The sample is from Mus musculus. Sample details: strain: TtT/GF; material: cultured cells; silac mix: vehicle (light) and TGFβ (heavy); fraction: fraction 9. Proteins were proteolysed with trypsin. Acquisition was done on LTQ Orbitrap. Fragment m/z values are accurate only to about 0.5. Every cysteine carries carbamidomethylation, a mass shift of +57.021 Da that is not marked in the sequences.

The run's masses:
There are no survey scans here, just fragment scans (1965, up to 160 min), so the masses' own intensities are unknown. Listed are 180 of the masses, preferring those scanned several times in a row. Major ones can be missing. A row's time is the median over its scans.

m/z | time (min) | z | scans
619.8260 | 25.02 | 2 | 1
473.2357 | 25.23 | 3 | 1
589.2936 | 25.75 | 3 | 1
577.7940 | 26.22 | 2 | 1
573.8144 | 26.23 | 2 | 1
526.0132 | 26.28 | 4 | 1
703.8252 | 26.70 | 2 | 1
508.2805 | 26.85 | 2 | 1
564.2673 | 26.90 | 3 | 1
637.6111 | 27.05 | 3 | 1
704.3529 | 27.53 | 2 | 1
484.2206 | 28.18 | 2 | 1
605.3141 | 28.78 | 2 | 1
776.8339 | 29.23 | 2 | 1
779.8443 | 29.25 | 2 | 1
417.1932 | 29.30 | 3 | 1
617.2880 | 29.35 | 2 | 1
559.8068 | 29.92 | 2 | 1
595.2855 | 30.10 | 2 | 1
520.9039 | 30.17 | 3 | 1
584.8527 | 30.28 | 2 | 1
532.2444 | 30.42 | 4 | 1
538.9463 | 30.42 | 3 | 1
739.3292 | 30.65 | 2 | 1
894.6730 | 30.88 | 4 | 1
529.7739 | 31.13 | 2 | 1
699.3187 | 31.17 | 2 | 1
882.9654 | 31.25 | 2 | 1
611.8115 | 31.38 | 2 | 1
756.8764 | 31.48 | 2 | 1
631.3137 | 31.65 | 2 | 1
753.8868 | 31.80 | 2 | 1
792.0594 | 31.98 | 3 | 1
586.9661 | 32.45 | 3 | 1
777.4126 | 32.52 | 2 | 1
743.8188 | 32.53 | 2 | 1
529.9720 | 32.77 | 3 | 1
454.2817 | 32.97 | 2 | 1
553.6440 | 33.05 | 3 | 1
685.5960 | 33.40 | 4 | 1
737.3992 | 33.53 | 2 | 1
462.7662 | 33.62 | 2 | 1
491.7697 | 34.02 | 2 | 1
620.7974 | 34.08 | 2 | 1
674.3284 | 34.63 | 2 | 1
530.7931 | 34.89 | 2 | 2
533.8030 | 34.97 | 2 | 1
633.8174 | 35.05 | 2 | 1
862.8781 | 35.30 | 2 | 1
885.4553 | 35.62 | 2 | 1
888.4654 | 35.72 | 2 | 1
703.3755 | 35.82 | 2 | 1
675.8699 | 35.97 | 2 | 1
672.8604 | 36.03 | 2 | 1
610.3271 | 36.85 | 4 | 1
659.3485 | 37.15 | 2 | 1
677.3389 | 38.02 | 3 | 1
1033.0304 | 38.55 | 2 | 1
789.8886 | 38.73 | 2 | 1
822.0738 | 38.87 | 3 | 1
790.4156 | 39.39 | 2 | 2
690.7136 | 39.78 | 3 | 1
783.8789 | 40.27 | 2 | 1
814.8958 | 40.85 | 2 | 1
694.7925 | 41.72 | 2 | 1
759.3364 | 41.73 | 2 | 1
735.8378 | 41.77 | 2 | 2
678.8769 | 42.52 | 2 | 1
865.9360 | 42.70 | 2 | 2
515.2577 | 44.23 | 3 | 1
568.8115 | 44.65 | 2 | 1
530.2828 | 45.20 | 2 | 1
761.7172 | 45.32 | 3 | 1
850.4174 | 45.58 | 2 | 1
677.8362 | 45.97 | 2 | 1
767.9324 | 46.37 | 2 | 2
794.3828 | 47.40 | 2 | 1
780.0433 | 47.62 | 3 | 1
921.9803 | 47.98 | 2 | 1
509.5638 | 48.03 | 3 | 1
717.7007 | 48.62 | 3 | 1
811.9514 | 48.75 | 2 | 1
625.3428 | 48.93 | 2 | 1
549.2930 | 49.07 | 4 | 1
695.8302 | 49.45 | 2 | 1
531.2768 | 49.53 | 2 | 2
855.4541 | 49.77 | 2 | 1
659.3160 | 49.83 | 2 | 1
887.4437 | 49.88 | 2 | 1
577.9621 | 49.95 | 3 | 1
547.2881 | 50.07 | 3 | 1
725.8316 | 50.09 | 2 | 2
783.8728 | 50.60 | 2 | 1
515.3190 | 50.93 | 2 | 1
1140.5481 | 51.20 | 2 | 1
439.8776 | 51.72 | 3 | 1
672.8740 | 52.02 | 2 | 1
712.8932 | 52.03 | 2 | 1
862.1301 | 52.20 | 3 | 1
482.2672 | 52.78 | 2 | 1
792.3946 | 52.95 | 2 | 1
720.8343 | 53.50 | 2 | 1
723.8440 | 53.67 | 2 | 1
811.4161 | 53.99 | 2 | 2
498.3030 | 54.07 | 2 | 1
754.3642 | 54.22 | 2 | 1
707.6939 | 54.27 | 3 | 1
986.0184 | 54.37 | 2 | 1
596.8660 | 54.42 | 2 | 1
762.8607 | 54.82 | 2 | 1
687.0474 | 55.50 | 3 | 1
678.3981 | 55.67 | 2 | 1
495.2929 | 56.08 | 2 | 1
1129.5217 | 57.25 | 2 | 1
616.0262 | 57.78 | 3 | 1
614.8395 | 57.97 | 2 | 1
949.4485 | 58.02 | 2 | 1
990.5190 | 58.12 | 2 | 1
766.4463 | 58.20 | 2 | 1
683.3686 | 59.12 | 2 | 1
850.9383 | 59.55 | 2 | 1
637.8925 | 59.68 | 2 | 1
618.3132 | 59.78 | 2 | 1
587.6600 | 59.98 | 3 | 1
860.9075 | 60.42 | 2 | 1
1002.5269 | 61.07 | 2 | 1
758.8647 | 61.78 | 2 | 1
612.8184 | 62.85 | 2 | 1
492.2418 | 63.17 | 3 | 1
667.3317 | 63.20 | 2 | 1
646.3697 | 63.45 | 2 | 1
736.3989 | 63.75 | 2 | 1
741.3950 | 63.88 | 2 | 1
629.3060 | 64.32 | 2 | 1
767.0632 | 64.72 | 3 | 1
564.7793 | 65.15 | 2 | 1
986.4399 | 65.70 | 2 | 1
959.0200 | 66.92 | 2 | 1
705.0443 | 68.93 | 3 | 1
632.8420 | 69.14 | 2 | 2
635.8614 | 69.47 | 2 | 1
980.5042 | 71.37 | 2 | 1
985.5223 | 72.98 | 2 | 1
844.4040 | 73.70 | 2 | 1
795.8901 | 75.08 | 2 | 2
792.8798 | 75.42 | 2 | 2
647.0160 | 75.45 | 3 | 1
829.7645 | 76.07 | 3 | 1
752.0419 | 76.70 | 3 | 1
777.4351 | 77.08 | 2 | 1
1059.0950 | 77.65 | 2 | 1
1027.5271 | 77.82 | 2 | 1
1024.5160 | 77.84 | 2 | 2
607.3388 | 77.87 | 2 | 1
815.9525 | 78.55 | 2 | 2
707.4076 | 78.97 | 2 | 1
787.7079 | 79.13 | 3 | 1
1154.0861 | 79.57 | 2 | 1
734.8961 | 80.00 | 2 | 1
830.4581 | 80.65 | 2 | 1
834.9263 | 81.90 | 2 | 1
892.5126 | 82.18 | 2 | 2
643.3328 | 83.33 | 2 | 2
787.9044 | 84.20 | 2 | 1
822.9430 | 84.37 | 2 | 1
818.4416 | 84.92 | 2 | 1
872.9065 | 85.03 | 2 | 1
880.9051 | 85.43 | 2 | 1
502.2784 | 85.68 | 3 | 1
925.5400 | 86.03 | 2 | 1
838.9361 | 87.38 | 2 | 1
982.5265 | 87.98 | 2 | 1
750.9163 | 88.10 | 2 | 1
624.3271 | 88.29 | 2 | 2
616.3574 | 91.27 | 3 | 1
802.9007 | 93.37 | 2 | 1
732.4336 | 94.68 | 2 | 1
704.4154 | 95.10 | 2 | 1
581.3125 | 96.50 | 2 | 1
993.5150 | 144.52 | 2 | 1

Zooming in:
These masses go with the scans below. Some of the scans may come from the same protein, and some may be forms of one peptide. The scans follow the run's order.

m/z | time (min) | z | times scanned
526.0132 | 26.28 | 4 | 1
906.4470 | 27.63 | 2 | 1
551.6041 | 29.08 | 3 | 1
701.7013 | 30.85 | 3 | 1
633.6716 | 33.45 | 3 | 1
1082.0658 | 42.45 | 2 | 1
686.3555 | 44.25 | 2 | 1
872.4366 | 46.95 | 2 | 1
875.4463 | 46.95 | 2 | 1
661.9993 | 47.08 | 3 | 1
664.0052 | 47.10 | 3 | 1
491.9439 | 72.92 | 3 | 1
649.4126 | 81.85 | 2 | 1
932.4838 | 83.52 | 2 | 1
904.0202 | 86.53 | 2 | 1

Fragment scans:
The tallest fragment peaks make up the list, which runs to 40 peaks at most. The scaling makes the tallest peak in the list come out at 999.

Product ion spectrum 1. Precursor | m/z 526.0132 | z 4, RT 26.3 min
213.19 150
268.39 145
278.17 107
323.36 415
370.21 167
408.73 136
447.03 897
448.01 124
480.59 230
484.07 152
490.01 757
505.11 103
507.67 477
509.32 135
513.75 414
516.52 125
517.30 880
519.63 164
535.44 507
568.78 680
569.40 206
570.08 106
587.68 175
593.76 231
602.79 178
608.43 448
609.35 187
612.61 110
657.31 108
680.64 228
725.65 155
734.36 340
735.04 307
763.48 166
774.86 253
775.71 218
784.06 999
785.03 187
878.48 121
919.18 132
Explained peaks: 323.36 is y3 +GIK[+6.0201], 535.44 is y5 +PD, 268.39 is y5^2+, 763.48 is y7 +EV, 878.48 is y8 +D, 680.64 is y12^2+, 278.17 is b2 +R[+6.0201]D, 509.32 is b4 +CA, 608.43 is b5 +V, 568.78 is b9^2+, 612.61 is b10^2+ +S, 408.73 is b10^3+, 447.03 is b11^3+ +D, 734.36 is b12^2+ +E, 490.01 is b12^3+, 784.06 is b13^2+ +V, 725.65 is b12-H2O^2+ or b6-NH3, 609.35 is b5 isotope
Candidates, best first:
  R[+6.0201]DCAVK[+6.0201]PCHSDEVPDGIK[+6.0201] - 99%
Source protein: ERO1-like protein alpha (Ero1a, Q8R180)

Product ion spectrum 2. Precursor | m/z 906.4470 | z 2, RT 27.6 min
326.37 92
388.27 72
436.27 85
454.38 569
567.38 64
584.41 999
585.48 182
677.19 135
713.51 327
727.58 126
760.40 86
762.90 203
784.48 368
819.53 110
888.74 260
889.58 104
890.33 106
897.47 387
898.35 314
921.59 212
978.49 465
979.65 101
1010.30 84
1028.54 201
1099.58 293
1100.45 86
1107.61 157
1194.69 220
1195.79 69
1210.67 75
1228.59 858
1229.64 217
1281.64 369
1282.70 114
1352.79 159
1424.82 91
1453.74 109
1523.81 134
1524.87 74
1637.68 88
Explained peaks: 388.27 is y3 +VNR, 584.41 is y5 +PV, 713.51 is y6 +E, 784.48 is y7 +A, 921.59 is y8 +H, 978.49 is y9 +G, 1107.61 is y10 +E, 1194.69 is y11 +S, 1281.64 is y12 +S, 1352.79 is y13 +A, 677.19 is y13^2+, 1453.74 is y14 +T, 727.58 is y14^2+, 1028.54 is b11, 1099.58 is b12 +A, 1228.59 is b13 +E, 1424.82 is b15 +PV, 1523.81 is b16 +V, 567.38 is y5-NH3, 1210.67 is b13-H2O, 819.53 is y16^2+ or b17^2+, 897.47 is precursor-H2O^2+, 585.48 is y5 isotope, 979.65 is y9 isotope, 1100.45 is b12 isotope, 1195.79 is y11 isotope, 1229.64 is b13 isotope, 1282.70 is y12 isotope
Candidates, best first:
  SSLATASSEGHAEPVVNR - 99%
Source protein: Transmembrane protein 237 (Tmem237, Q3V0J1)

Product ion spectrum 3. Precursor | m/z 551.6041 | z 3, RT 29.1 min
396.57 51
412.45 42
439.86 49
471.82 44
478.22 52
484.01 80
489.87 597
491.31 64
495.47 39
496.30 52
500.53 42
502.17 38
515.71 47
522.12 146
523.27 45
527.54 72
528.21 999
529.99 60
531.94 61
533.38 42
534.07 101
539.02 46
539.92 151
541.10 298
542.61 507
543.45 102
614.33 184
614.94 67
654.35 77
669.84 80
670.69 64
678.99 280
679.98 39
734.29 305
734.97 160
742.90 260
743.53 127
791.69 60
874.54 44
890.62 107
Explained peaks: 654.35 is y6, 439.86 is y8^2+ +SH, 614.33 is y11^2+ +FTT, 678.99 is y12^2+ +E, 742.90 is y13^2+ +Q, 528.21 is y14^3+ +P, 669.84 is y12-H2O^2+, 489.87 is y9^2+ or y13-H2O^3+, 541.10 is y10^2+ or y5
Candidates, best first:
  APQEFTTSHLESGSR[+6.0201] - 99%
Source protein: ADP-dependent glucokinase (Adpgk, Q8VDL4)

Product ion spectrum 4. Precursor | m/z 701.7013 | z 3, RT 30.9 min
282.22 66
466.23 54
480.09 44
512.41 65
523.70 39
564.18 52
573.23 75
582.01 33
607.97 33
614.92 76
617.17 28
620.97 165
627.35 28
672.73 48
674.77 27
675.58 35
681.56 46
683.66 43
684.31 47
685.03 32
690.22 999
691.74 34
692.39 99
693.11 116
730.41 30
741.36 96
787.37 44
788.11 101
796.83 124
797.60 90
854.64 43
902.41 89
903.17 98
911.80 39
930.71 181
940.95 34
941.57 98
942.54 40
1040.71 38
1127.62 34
Explained peaks: 282.22 is y2 +TR[+6.0201], 512.41 is y4 +TE, 627.35 is y5 +D, 741.36 is y6 +N, 854.64 is y7 +L, 941.57 is y8 +S, 1040.71 is y9 +V, 1127.62 is y10 +S, 681.56 is y12^2+ +PH, 930.71 is y17^2+, 620.97 is y17^3+, 582.01 is b11^2+, 911.80 is b17^2+, 796.83 is b15^2+ or y14^2+, 902.41 is y16^2+ or b17-H2O^2+, 942.54 is y8 isotope
Candidates, best first:
  QDGPLPK[+6.0201]PHSVSLNDTETR[+6.0201] - 99%
Source protein: Vesicle-associated membrane protein-associated protein A (Vapa, Q9WV55)

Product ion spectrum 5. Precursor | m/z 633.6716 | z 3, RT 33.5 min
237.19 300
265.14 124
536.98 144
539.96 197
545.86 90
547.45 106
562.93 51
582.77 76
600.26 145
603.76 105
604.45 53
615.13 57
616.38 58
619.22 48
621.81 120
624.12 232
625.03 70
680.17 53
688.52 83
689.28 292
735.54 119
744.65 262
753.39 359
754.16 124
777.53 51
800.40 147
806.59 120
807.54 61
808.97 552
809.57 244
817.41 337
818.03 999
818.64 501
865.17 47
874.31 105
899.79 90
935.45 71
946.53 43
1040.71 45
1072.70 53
Explained peaks: 735.54 is y6, 806.59 is y7 +A, 935.45 is y8 +E, 1072.70 is y9 +H, 536.98 is y9^2+, 603.76 is y10^2+ +K[+6.0201], 689.28 is y12^2+ +GL, 899.79 is y15^2+ +YEE, 600.26 is y15^3+, 265.14 is b2 +TY, 547.45 is b9^2+, 582.77 is b10^2+ +A, 817.41 is b14^2+, 874.31 is b15^2+ +L, 680.17 is y12-H2O^2+, 946.53 is b8-H2O, 865.17 is b15-H2O^2+, 237.19 is a2, 744.65 is b13-H2O^2+ or y13-H2O^2+, 753.39 is b13^2+ or y13^2+, 807.54 is y7 isotope
Candidates, best first:
  TYEEGLK[+6.0201]HEANNLQLK[+6.0201] - 99%
Source protein: Stress-induced-phosphoprotein 1 (Stip1, Q60864)

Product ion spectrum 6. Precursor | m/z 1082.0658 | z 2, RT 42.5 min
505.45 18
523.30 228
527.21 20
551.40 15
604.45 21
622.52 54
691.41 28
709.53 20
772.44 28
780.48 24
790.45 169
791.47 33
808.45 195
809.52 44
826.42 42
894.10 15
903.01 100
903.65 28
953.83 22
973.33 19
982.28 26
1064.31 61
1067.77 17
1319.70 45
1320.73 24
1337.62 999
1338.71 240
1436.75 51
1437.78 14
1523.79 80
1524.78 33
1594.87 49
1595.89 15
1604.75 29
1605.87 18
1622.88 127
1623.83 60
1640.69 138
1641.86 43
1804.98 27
Explained peaks: 523.30 is y5, 780.48 is y8 +GTV, 1337.62 is y14, 1436.75 is y15 +V, 1523.79 is y16 +S, 1594.87 is y17 +A, 1804.98 is y19 +PI, 903.01 is y19^2+, 953.83 is y20^2+ +T, 982.28 is y21^2+ +G, 826.42 is b9, 1640.69 is b18, 604.45 is y6-H2O, 1319.70 is y14-H2O, 551.40 is b6-H2O, 709.53 is b8-H2O, 808.45 is b9-H2O, 1622.88 is b18-H2O, 809.52 is b9-H2O isotope, 1338.71 is y14 isotope, 1437.78 is y15 isotope, 1595.89 is y17 isotope, 1641.86 is b18 isotope
Candidates, best first:
  TVGTPIASVPGSTNTGTVPGSEK[+6.0201] - 99%
Source protein: 26S proteasome non-ATPase regulatory subunit 1 (Psmd1, Q3TXS7)

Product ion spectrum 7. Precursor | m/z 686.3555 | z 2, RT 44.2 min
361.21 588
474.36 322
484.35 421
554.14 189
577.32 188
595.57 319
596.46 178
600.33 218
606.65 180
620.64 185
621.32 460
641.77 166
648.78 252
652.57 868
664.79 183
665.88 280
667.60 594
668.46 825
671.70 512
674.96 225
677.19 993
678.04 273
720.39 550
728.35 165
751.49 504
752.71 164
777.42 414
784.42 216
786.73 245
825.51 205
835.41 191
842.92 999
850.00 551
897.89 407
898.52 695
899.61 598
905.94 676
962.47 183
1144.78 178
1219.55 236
Explained peaks: 595.57 is y6, 652.57 is y7 +G, 751.49 is y8 +V, 898.52 is y9 +F, 606.65 is y12^2+ +AEI, 361.21 is b3 +CAE, 474.36 is b4 +I, 621.32 is b5 +F, 720.39 is b6 +V, 777.42 is b7 +G, 962.47 is b9 +GQ, 1219.55 is b12 +SIG, 577.32 is y6-H2O, 677.19 is precursor-H2O^2+
Candidates, best first:
  CAEIFVGGQSIGK[+6.0201] - 99%
Source protein: Phenylalanine--tRNA ligase beta subunit (Farsb, Q9WUA2)

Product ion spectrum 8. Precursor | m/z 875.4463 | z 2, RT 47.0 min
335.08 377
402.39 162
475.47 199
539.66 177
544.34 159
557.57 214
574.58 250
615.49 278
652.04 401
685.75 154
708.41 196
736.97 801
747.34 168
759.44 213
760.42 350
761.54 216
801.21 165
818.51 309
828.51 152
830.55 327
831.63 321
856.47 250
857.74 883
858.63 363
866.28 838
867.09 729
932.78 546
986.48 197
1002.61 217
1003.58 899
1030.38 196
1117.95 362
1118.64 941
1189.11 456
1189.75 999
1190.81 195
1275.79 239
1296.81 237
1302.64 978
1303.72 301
Explained peaks: 475.47 is y4, 574.58 is y5 +V, 932.78 is y8 +TEQ, 1003.58 is y9 +A, 1118.64 is y10 +D, 1189.75 is y11 +A, 1302.64 is y12 +L, 652.04 is y12^2+, 708.41 is y13^2+ +I, 736.97 is y14^2+ +G, 335.08 is b3 +NYG, 747.34 is b7, 818.51 is b8 +A, 1275.79 is b12, 986.48 is y9-NH3, 544.34 is b5-NH3, 615.49 is b6-NH3, 1030.38 is b10-H2O, 866.28 is precursor-H2O^2+, 1190.81 is y11 isotope, 1303.72 is y12 isotope
Candidates, best first:
  NYGILADATEQVGQHK[+6.0201] - 99%
Source protein: Apoptosis inhibitor 5 (Api5, O35841)

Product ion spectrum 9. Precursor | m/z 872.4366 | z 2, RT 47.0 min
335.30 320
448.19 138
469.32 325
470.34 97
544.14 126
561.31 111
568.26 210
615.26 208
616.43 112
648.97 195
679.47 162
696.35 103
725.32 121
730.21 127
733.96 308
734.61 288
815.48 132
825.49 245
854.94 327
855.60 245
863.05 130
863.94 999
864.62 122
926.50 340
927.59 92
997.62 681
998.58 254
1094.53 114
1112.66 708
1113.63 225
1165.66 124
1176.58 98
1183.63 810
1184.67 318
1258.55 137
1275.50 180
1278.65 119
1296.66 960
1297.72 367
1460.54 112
Against scan 8, the neutral mass is about 6.02 Da lighter. Recurring here: that scan's b3 and b12. Moved by the same mass: that scan's y4 to 469.32, y5 to 568.26, y8 to 926.50, y9 to 997.62, y10 to 1112.66.
Explained peaks: 469.32 is y4, 568.26 is y5 +V, 696.35 is y6 +Q, 825.49 is y7 +E, 926.50 is y8 +T, 997.62 is y9 +A, 1112.66 is y10 +D, 1183.63 is y11 +A, 1296.66 is y12 +L, 648.97 is y12^2+, 733.96 is y14^2+ +GI, 815.48 is y15^2+ +Y, 335.30 is b3 +NYG, 448.19 is b4 +I, 561.31 is b5 +L, 1176.58 is b11, 1275.50 is b12 +V, 1460.54 is b14 +GQ, 679.47 is y6-NH3, 1094.53 is y10-H2O, 1165.66 is y11-H2O, 1278.65 is y12-H2O, 544.14 is b5-NH3, 615.26 is b6-NH3, 730.21 is b7-NH3, 1258.55 is b12-NH3, 470.34 is y4 isotope, 616.43 is b6-NH3 isotope, 927.59 is y8 isotope, 998.58 is y9 isotope, 1113.63 is y10 isotope, 1184.67 is y11 isotope, 1297.72 is y12 isotope
Candidates, best first:
  NYGILADATEQVGQHK - 99%
Source protein: Apoptosis inhibitor 5 (Api5, O35841)

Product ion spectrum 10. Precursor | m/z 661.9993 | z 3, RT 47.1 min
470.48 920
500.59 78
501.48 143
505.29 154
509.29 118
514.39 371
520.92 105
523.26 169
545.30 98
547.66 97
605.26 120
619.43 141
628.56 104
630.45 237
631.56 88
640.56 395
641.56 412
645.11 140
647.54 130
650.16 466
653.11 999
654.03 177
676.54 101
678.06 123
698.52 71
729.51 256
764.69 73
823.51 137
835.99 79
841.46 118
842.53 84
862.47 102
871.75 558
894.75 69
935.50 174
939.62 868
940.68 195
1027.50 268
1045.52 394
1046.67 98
Explained peaks: 501.48 is y3 +YYR, 630.45 is y4 +E, 729.51 is y5 +V, 842.53 is y6 +L, 939.62 is y7 +P, 470.48 is y7^2+, 520.92 is y8^2+ +T, 835.99 is y13^2+, 871.75 is y14^2+ +A, 1045.52 is b9, 523.26 is b9^2+, 628.56 is b11^2+ +PL, 678.06 is b12^2+ +V, 698.52 is b6-NH3, 514.39 is b9-H2O^2+, 619.43 is b11-H2O^2+, 631.56 is y4 isotope, 940.68 is y7 isotope, 1046.67 is b9 isotope
Candidates, best first:
  LEAYHTQTTPLVEYYR - 99%
Source protein: Adenylate kinase 2, mitochondrial (Ak2, Q9WTP6)

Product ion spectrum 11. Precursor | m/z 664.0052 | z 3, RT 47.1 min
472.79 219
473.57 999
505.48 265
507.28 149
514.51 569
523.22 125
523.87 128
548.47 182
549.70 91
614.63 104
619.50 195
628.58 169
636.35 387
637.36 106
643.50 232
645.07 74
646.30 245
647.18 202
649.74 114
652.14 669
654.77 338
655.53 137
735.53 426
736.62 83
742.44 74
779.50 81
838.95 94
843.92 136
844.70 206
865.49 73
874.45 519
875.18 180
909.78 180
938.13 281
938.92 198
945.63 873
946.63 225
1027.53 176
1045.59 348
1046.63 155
Relative to scan 10, the neutral mass is about 6.02 Da heavier. The peaks in common include that scan's b9 and b11^2+. Shifted by that mass, divided by the ion's charge: that scan's y3 to 507.28, y4 to 636.35, y5 to 735.53, y7 to 945.63, y7^2+ to 473.57.
Explained peaks: 507.28 is y3 +YYR[+6.0201], 636.35 is y4 +E, 735.53 is y5 +V, 945.63 is y7 +PL, 473.57 is y7^2+, 838.95 is y13^2+, 874.45 is y14^2+ +A, 472.79 is b8^2+, 1045.59 is b9 +T, 628.58 is b11^2+ +PL, 742.44 is b13^2+ +VE, 865.49 is y14-H2O^2+, 1027.53 is b9-H2O, 514.51 is b9-H2O^2+, 637.36 is y4 isotope, 736.62 is y5 isotope, 946.63 is y7 isotope
Candidates, best first:
  LEAYHTQTTPLVEYYR[+6.0201] - 99%
Source protein: Adenylate kinase 2, mitochondrial (Ak2, Q9WTP6)

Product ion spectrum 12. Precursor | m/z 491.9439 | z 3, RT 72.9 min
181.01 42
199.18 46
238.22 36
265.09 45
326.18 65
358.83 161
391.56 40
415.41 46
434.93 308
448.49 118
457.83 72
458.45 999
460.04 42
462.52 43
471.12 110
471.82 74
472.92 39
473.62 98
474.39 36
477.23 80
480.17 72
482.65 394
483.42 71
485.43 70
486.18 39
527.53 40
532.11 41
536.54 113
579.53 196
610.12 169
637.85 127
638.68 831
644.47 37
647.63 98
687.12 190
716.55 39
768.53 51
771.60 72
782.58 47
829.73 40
Explained peaks: 579.53 is y5, 716.55 is y6 +H, 358.83 is y6^2+, 415.41 is y7^2+ +I, 471.82 is y8^2+ +I, 536.54 is y9^2+ +E, 610.12 is y10^2+ +F, 638.68 is y11^2+ +G, 687.12 is y12^2+ +P, 458.45 is y12^3+, 199.18 is b2 +TP, 532.11 is b5 +GFE, 448.49 is b8^2+ +IIH, 647.63 is b12^2+
Candidates, best first:
  TPGFEIIHGLLDR[+6.0201] - 99%
Source protein: Phenylalanine--tRNA ligase beta subunit (Farsb, Q9WUA2)

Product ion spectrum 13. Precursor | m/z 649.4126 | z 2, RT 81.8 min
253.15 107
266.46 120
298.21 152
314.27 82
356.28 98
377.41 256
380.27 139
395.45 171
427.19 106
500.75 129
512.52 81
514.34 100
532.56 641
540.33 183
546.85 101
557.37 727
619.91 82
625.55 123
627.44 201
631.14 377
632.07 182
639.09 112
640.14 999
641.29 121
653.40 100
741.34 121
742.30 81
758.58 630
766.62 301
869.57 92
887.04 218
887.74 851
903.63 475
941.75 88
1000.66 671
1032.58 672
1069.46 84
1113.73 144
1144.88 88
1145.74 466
Explained peaks: 266.46 is y2 +IK[+6.0201], 395.45 is y3 +E, 532.56 is y4 +H, 758.58 is y6 +IL, 887.74 is y7 +E, 1000.66 is y8 +L, 1113.73 is y9 +L, 557.37 is y9^2+, 298.21 is b3 +ALL, 540.33 is b5 +LE, 653.40 is b6 +I, 766.62 is b7 +L, 903.63 is b8 +H, 1032.58 is b9 +E, 1145.74 is b10 +I, 514.34 is y4-H2O, 627.44 is y5-H2O, 869.57 is y7-H2O, 640.14 is precursor-H2O^2+
Candidates, best first:
  ALLLEILHEIK[+6.0201] - 99%
Source protein: ERO1-like protein alpha (Ero1a, Q8R180)

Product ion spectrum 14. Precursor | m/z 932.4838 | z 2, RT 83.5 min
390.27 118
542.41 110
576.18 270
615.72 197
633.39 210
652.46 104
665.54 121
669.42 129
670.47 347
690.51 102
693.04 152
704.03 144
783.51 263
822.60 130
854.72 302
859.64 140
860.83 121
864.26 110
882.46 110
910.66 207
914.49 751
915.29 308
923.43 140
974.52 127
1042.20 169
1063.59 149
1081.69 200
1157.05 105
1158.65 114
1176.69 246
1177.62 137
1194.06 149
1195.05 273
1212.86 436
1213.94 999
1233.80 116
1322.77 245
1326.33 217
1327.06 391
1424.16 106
Explained peaks: 542.41 is y4, 670.47 is y5 +Q, 783.51 is y6 +I, 854.72 is y7 +A, 1213.94 is y11, 1327.06 is y12 +I, 822.60 is b8, 1081.69 is b11 +STA, 1322.77 is b13 +IQ, 652.46 is y5-H2O, 633.39 is b6-H2O, 690.51 is b7-H2O, 1063.59 is b11-H2O, 1176.69 is b12-H2O, 923.43 is precursor-H2O^2+, 1177.62 is b12-H2O isotope
Candidates, best first:
  M[+15.9949]AATFIGNSTAIQELFK[+6.0201] - 99%
Source protein: Tubulin beta-4A chain (Tubb4a, Q9D6F9)

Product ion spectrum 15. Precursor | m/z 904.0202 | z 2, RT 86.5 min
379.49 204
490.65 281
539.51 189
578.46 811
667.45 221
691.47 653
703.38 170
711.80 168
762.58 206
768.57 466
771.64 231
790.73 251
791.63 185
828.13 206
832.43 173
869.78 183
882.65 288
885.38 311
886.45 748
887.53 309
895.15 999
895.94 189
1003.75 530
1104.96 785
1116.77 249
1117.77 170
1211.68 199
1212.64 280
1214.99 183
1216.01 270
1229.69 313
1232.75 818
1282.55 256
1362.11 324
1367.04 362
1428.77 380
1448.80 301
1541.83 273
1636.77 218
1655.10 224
Explained peaks: 379.49 is y3 +ILK[+6.0201], 578.46 is y5 +AQ, 691.47 is y6 +L, 790.73 is y7 +V, 1003.75 is y9 +VN, 1104.96 is y10 +T, 1232.75 is y11 +Q, 1362.11 is y12 +E, 1448.80 is y13 +S, 768.57 is y14^2+ +S, 703.38 is b7, 1116.77 is b11, 1229.69 is b12 +L, 1428.77 is b14 +AQ, 1541.83 is b15 +I, 1655.10 is b16 +L, 886.45 is b9-NH3, 1211.68 is b12-H2O, 1212.64 is b12-NH3, 1282.55 is b13-H2O, 1636.77 is b16-H2O, 895.15 is precursor-H2O^2+, 887.53 is b9-NH3 isotope, 1117.77 is b11 isotope
Candidates, best first:
  TGLSSEQTVNVLAQILK[+6.0201] - 99%
Source protein: General transcription factor IIF subunit 1 (Gtf2f1, Q3THK3)

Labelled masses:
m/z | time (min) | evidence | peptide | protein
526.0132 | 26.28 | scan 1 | R[+6.0201]DCAVK[+6.0201]PCHSDEVPDGIK[+6.0201] | Ero1a
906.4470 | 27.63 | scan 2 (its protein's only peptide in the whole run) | SSLATASSEGHAEPVVNR | Tmem237 (rests on one peptide)
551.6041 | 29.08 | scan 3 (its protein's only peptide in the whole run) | APQEFTTSHLESGSR[+6.0201] | Adpgk (rests on one peptide)
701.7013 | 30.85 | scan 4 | QDGPLPK[+6.0201]PHSVSLNDTETR[+6.0201] | Vapa
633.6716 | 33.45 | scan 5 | TYEEGLK[+6.0201]HEANNLQLK[+6.0201] | Stip1
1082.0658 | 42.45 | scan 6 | TVGTPIASVPGSTNTGTVPGSEK[+6.0201] | Psmd1
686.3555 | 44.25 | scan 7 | CAEIFVGGQSIGK[+6.0201] | Farsb
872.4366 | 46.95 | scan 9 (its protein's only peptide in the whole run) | NYGILADATEQVGQHK | Api5 (rests on one peptide)
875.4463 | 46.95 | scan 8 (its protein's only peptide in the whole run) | NYGILADATEQVGQHK[+6.0201] | Api5 (rests on one peptide)
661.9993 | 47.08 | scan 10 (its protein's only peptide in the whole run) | LEAYHTQTTPLVEYYR | Ak2 (rests on one peptide)
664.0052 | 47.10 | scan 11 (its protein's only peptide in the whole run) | LEAYHTQTTPLVEYYR[+6.0201] | Ak2 (rests on one peptide)
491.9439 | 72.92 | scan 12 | TPGFEIIHGLLDR[+6.0201] | Farsb
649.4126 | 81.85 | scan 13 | ALLLEILHEIK[+6.0201] | Ero1a
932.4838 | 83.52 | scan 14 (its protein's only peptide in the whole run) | M[+15.9949]AATFIGNSTAIQELFK[+6.0201] | Tubb4a (rests on one peptide)
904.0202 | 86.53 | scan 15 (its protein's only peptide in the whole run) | TGLSSEQTVNVLAQILK[+6.0201] | Gtf2f1 (rests on one peptide)

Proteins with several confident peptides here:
- Scans 1 and 13: 2 peptides of ERO1-like protein alpha (Ero1a, Q8R180). These scans cover residues 97-114 and 338-348 of its 464 residues.
- Scans 7 and 12: 2 peptides of Phenylalanine--tRNA ligase beta subunit (Farsb, Q9WUA2). These scans cover residues 505-517 and 548-560 of its 589 residues.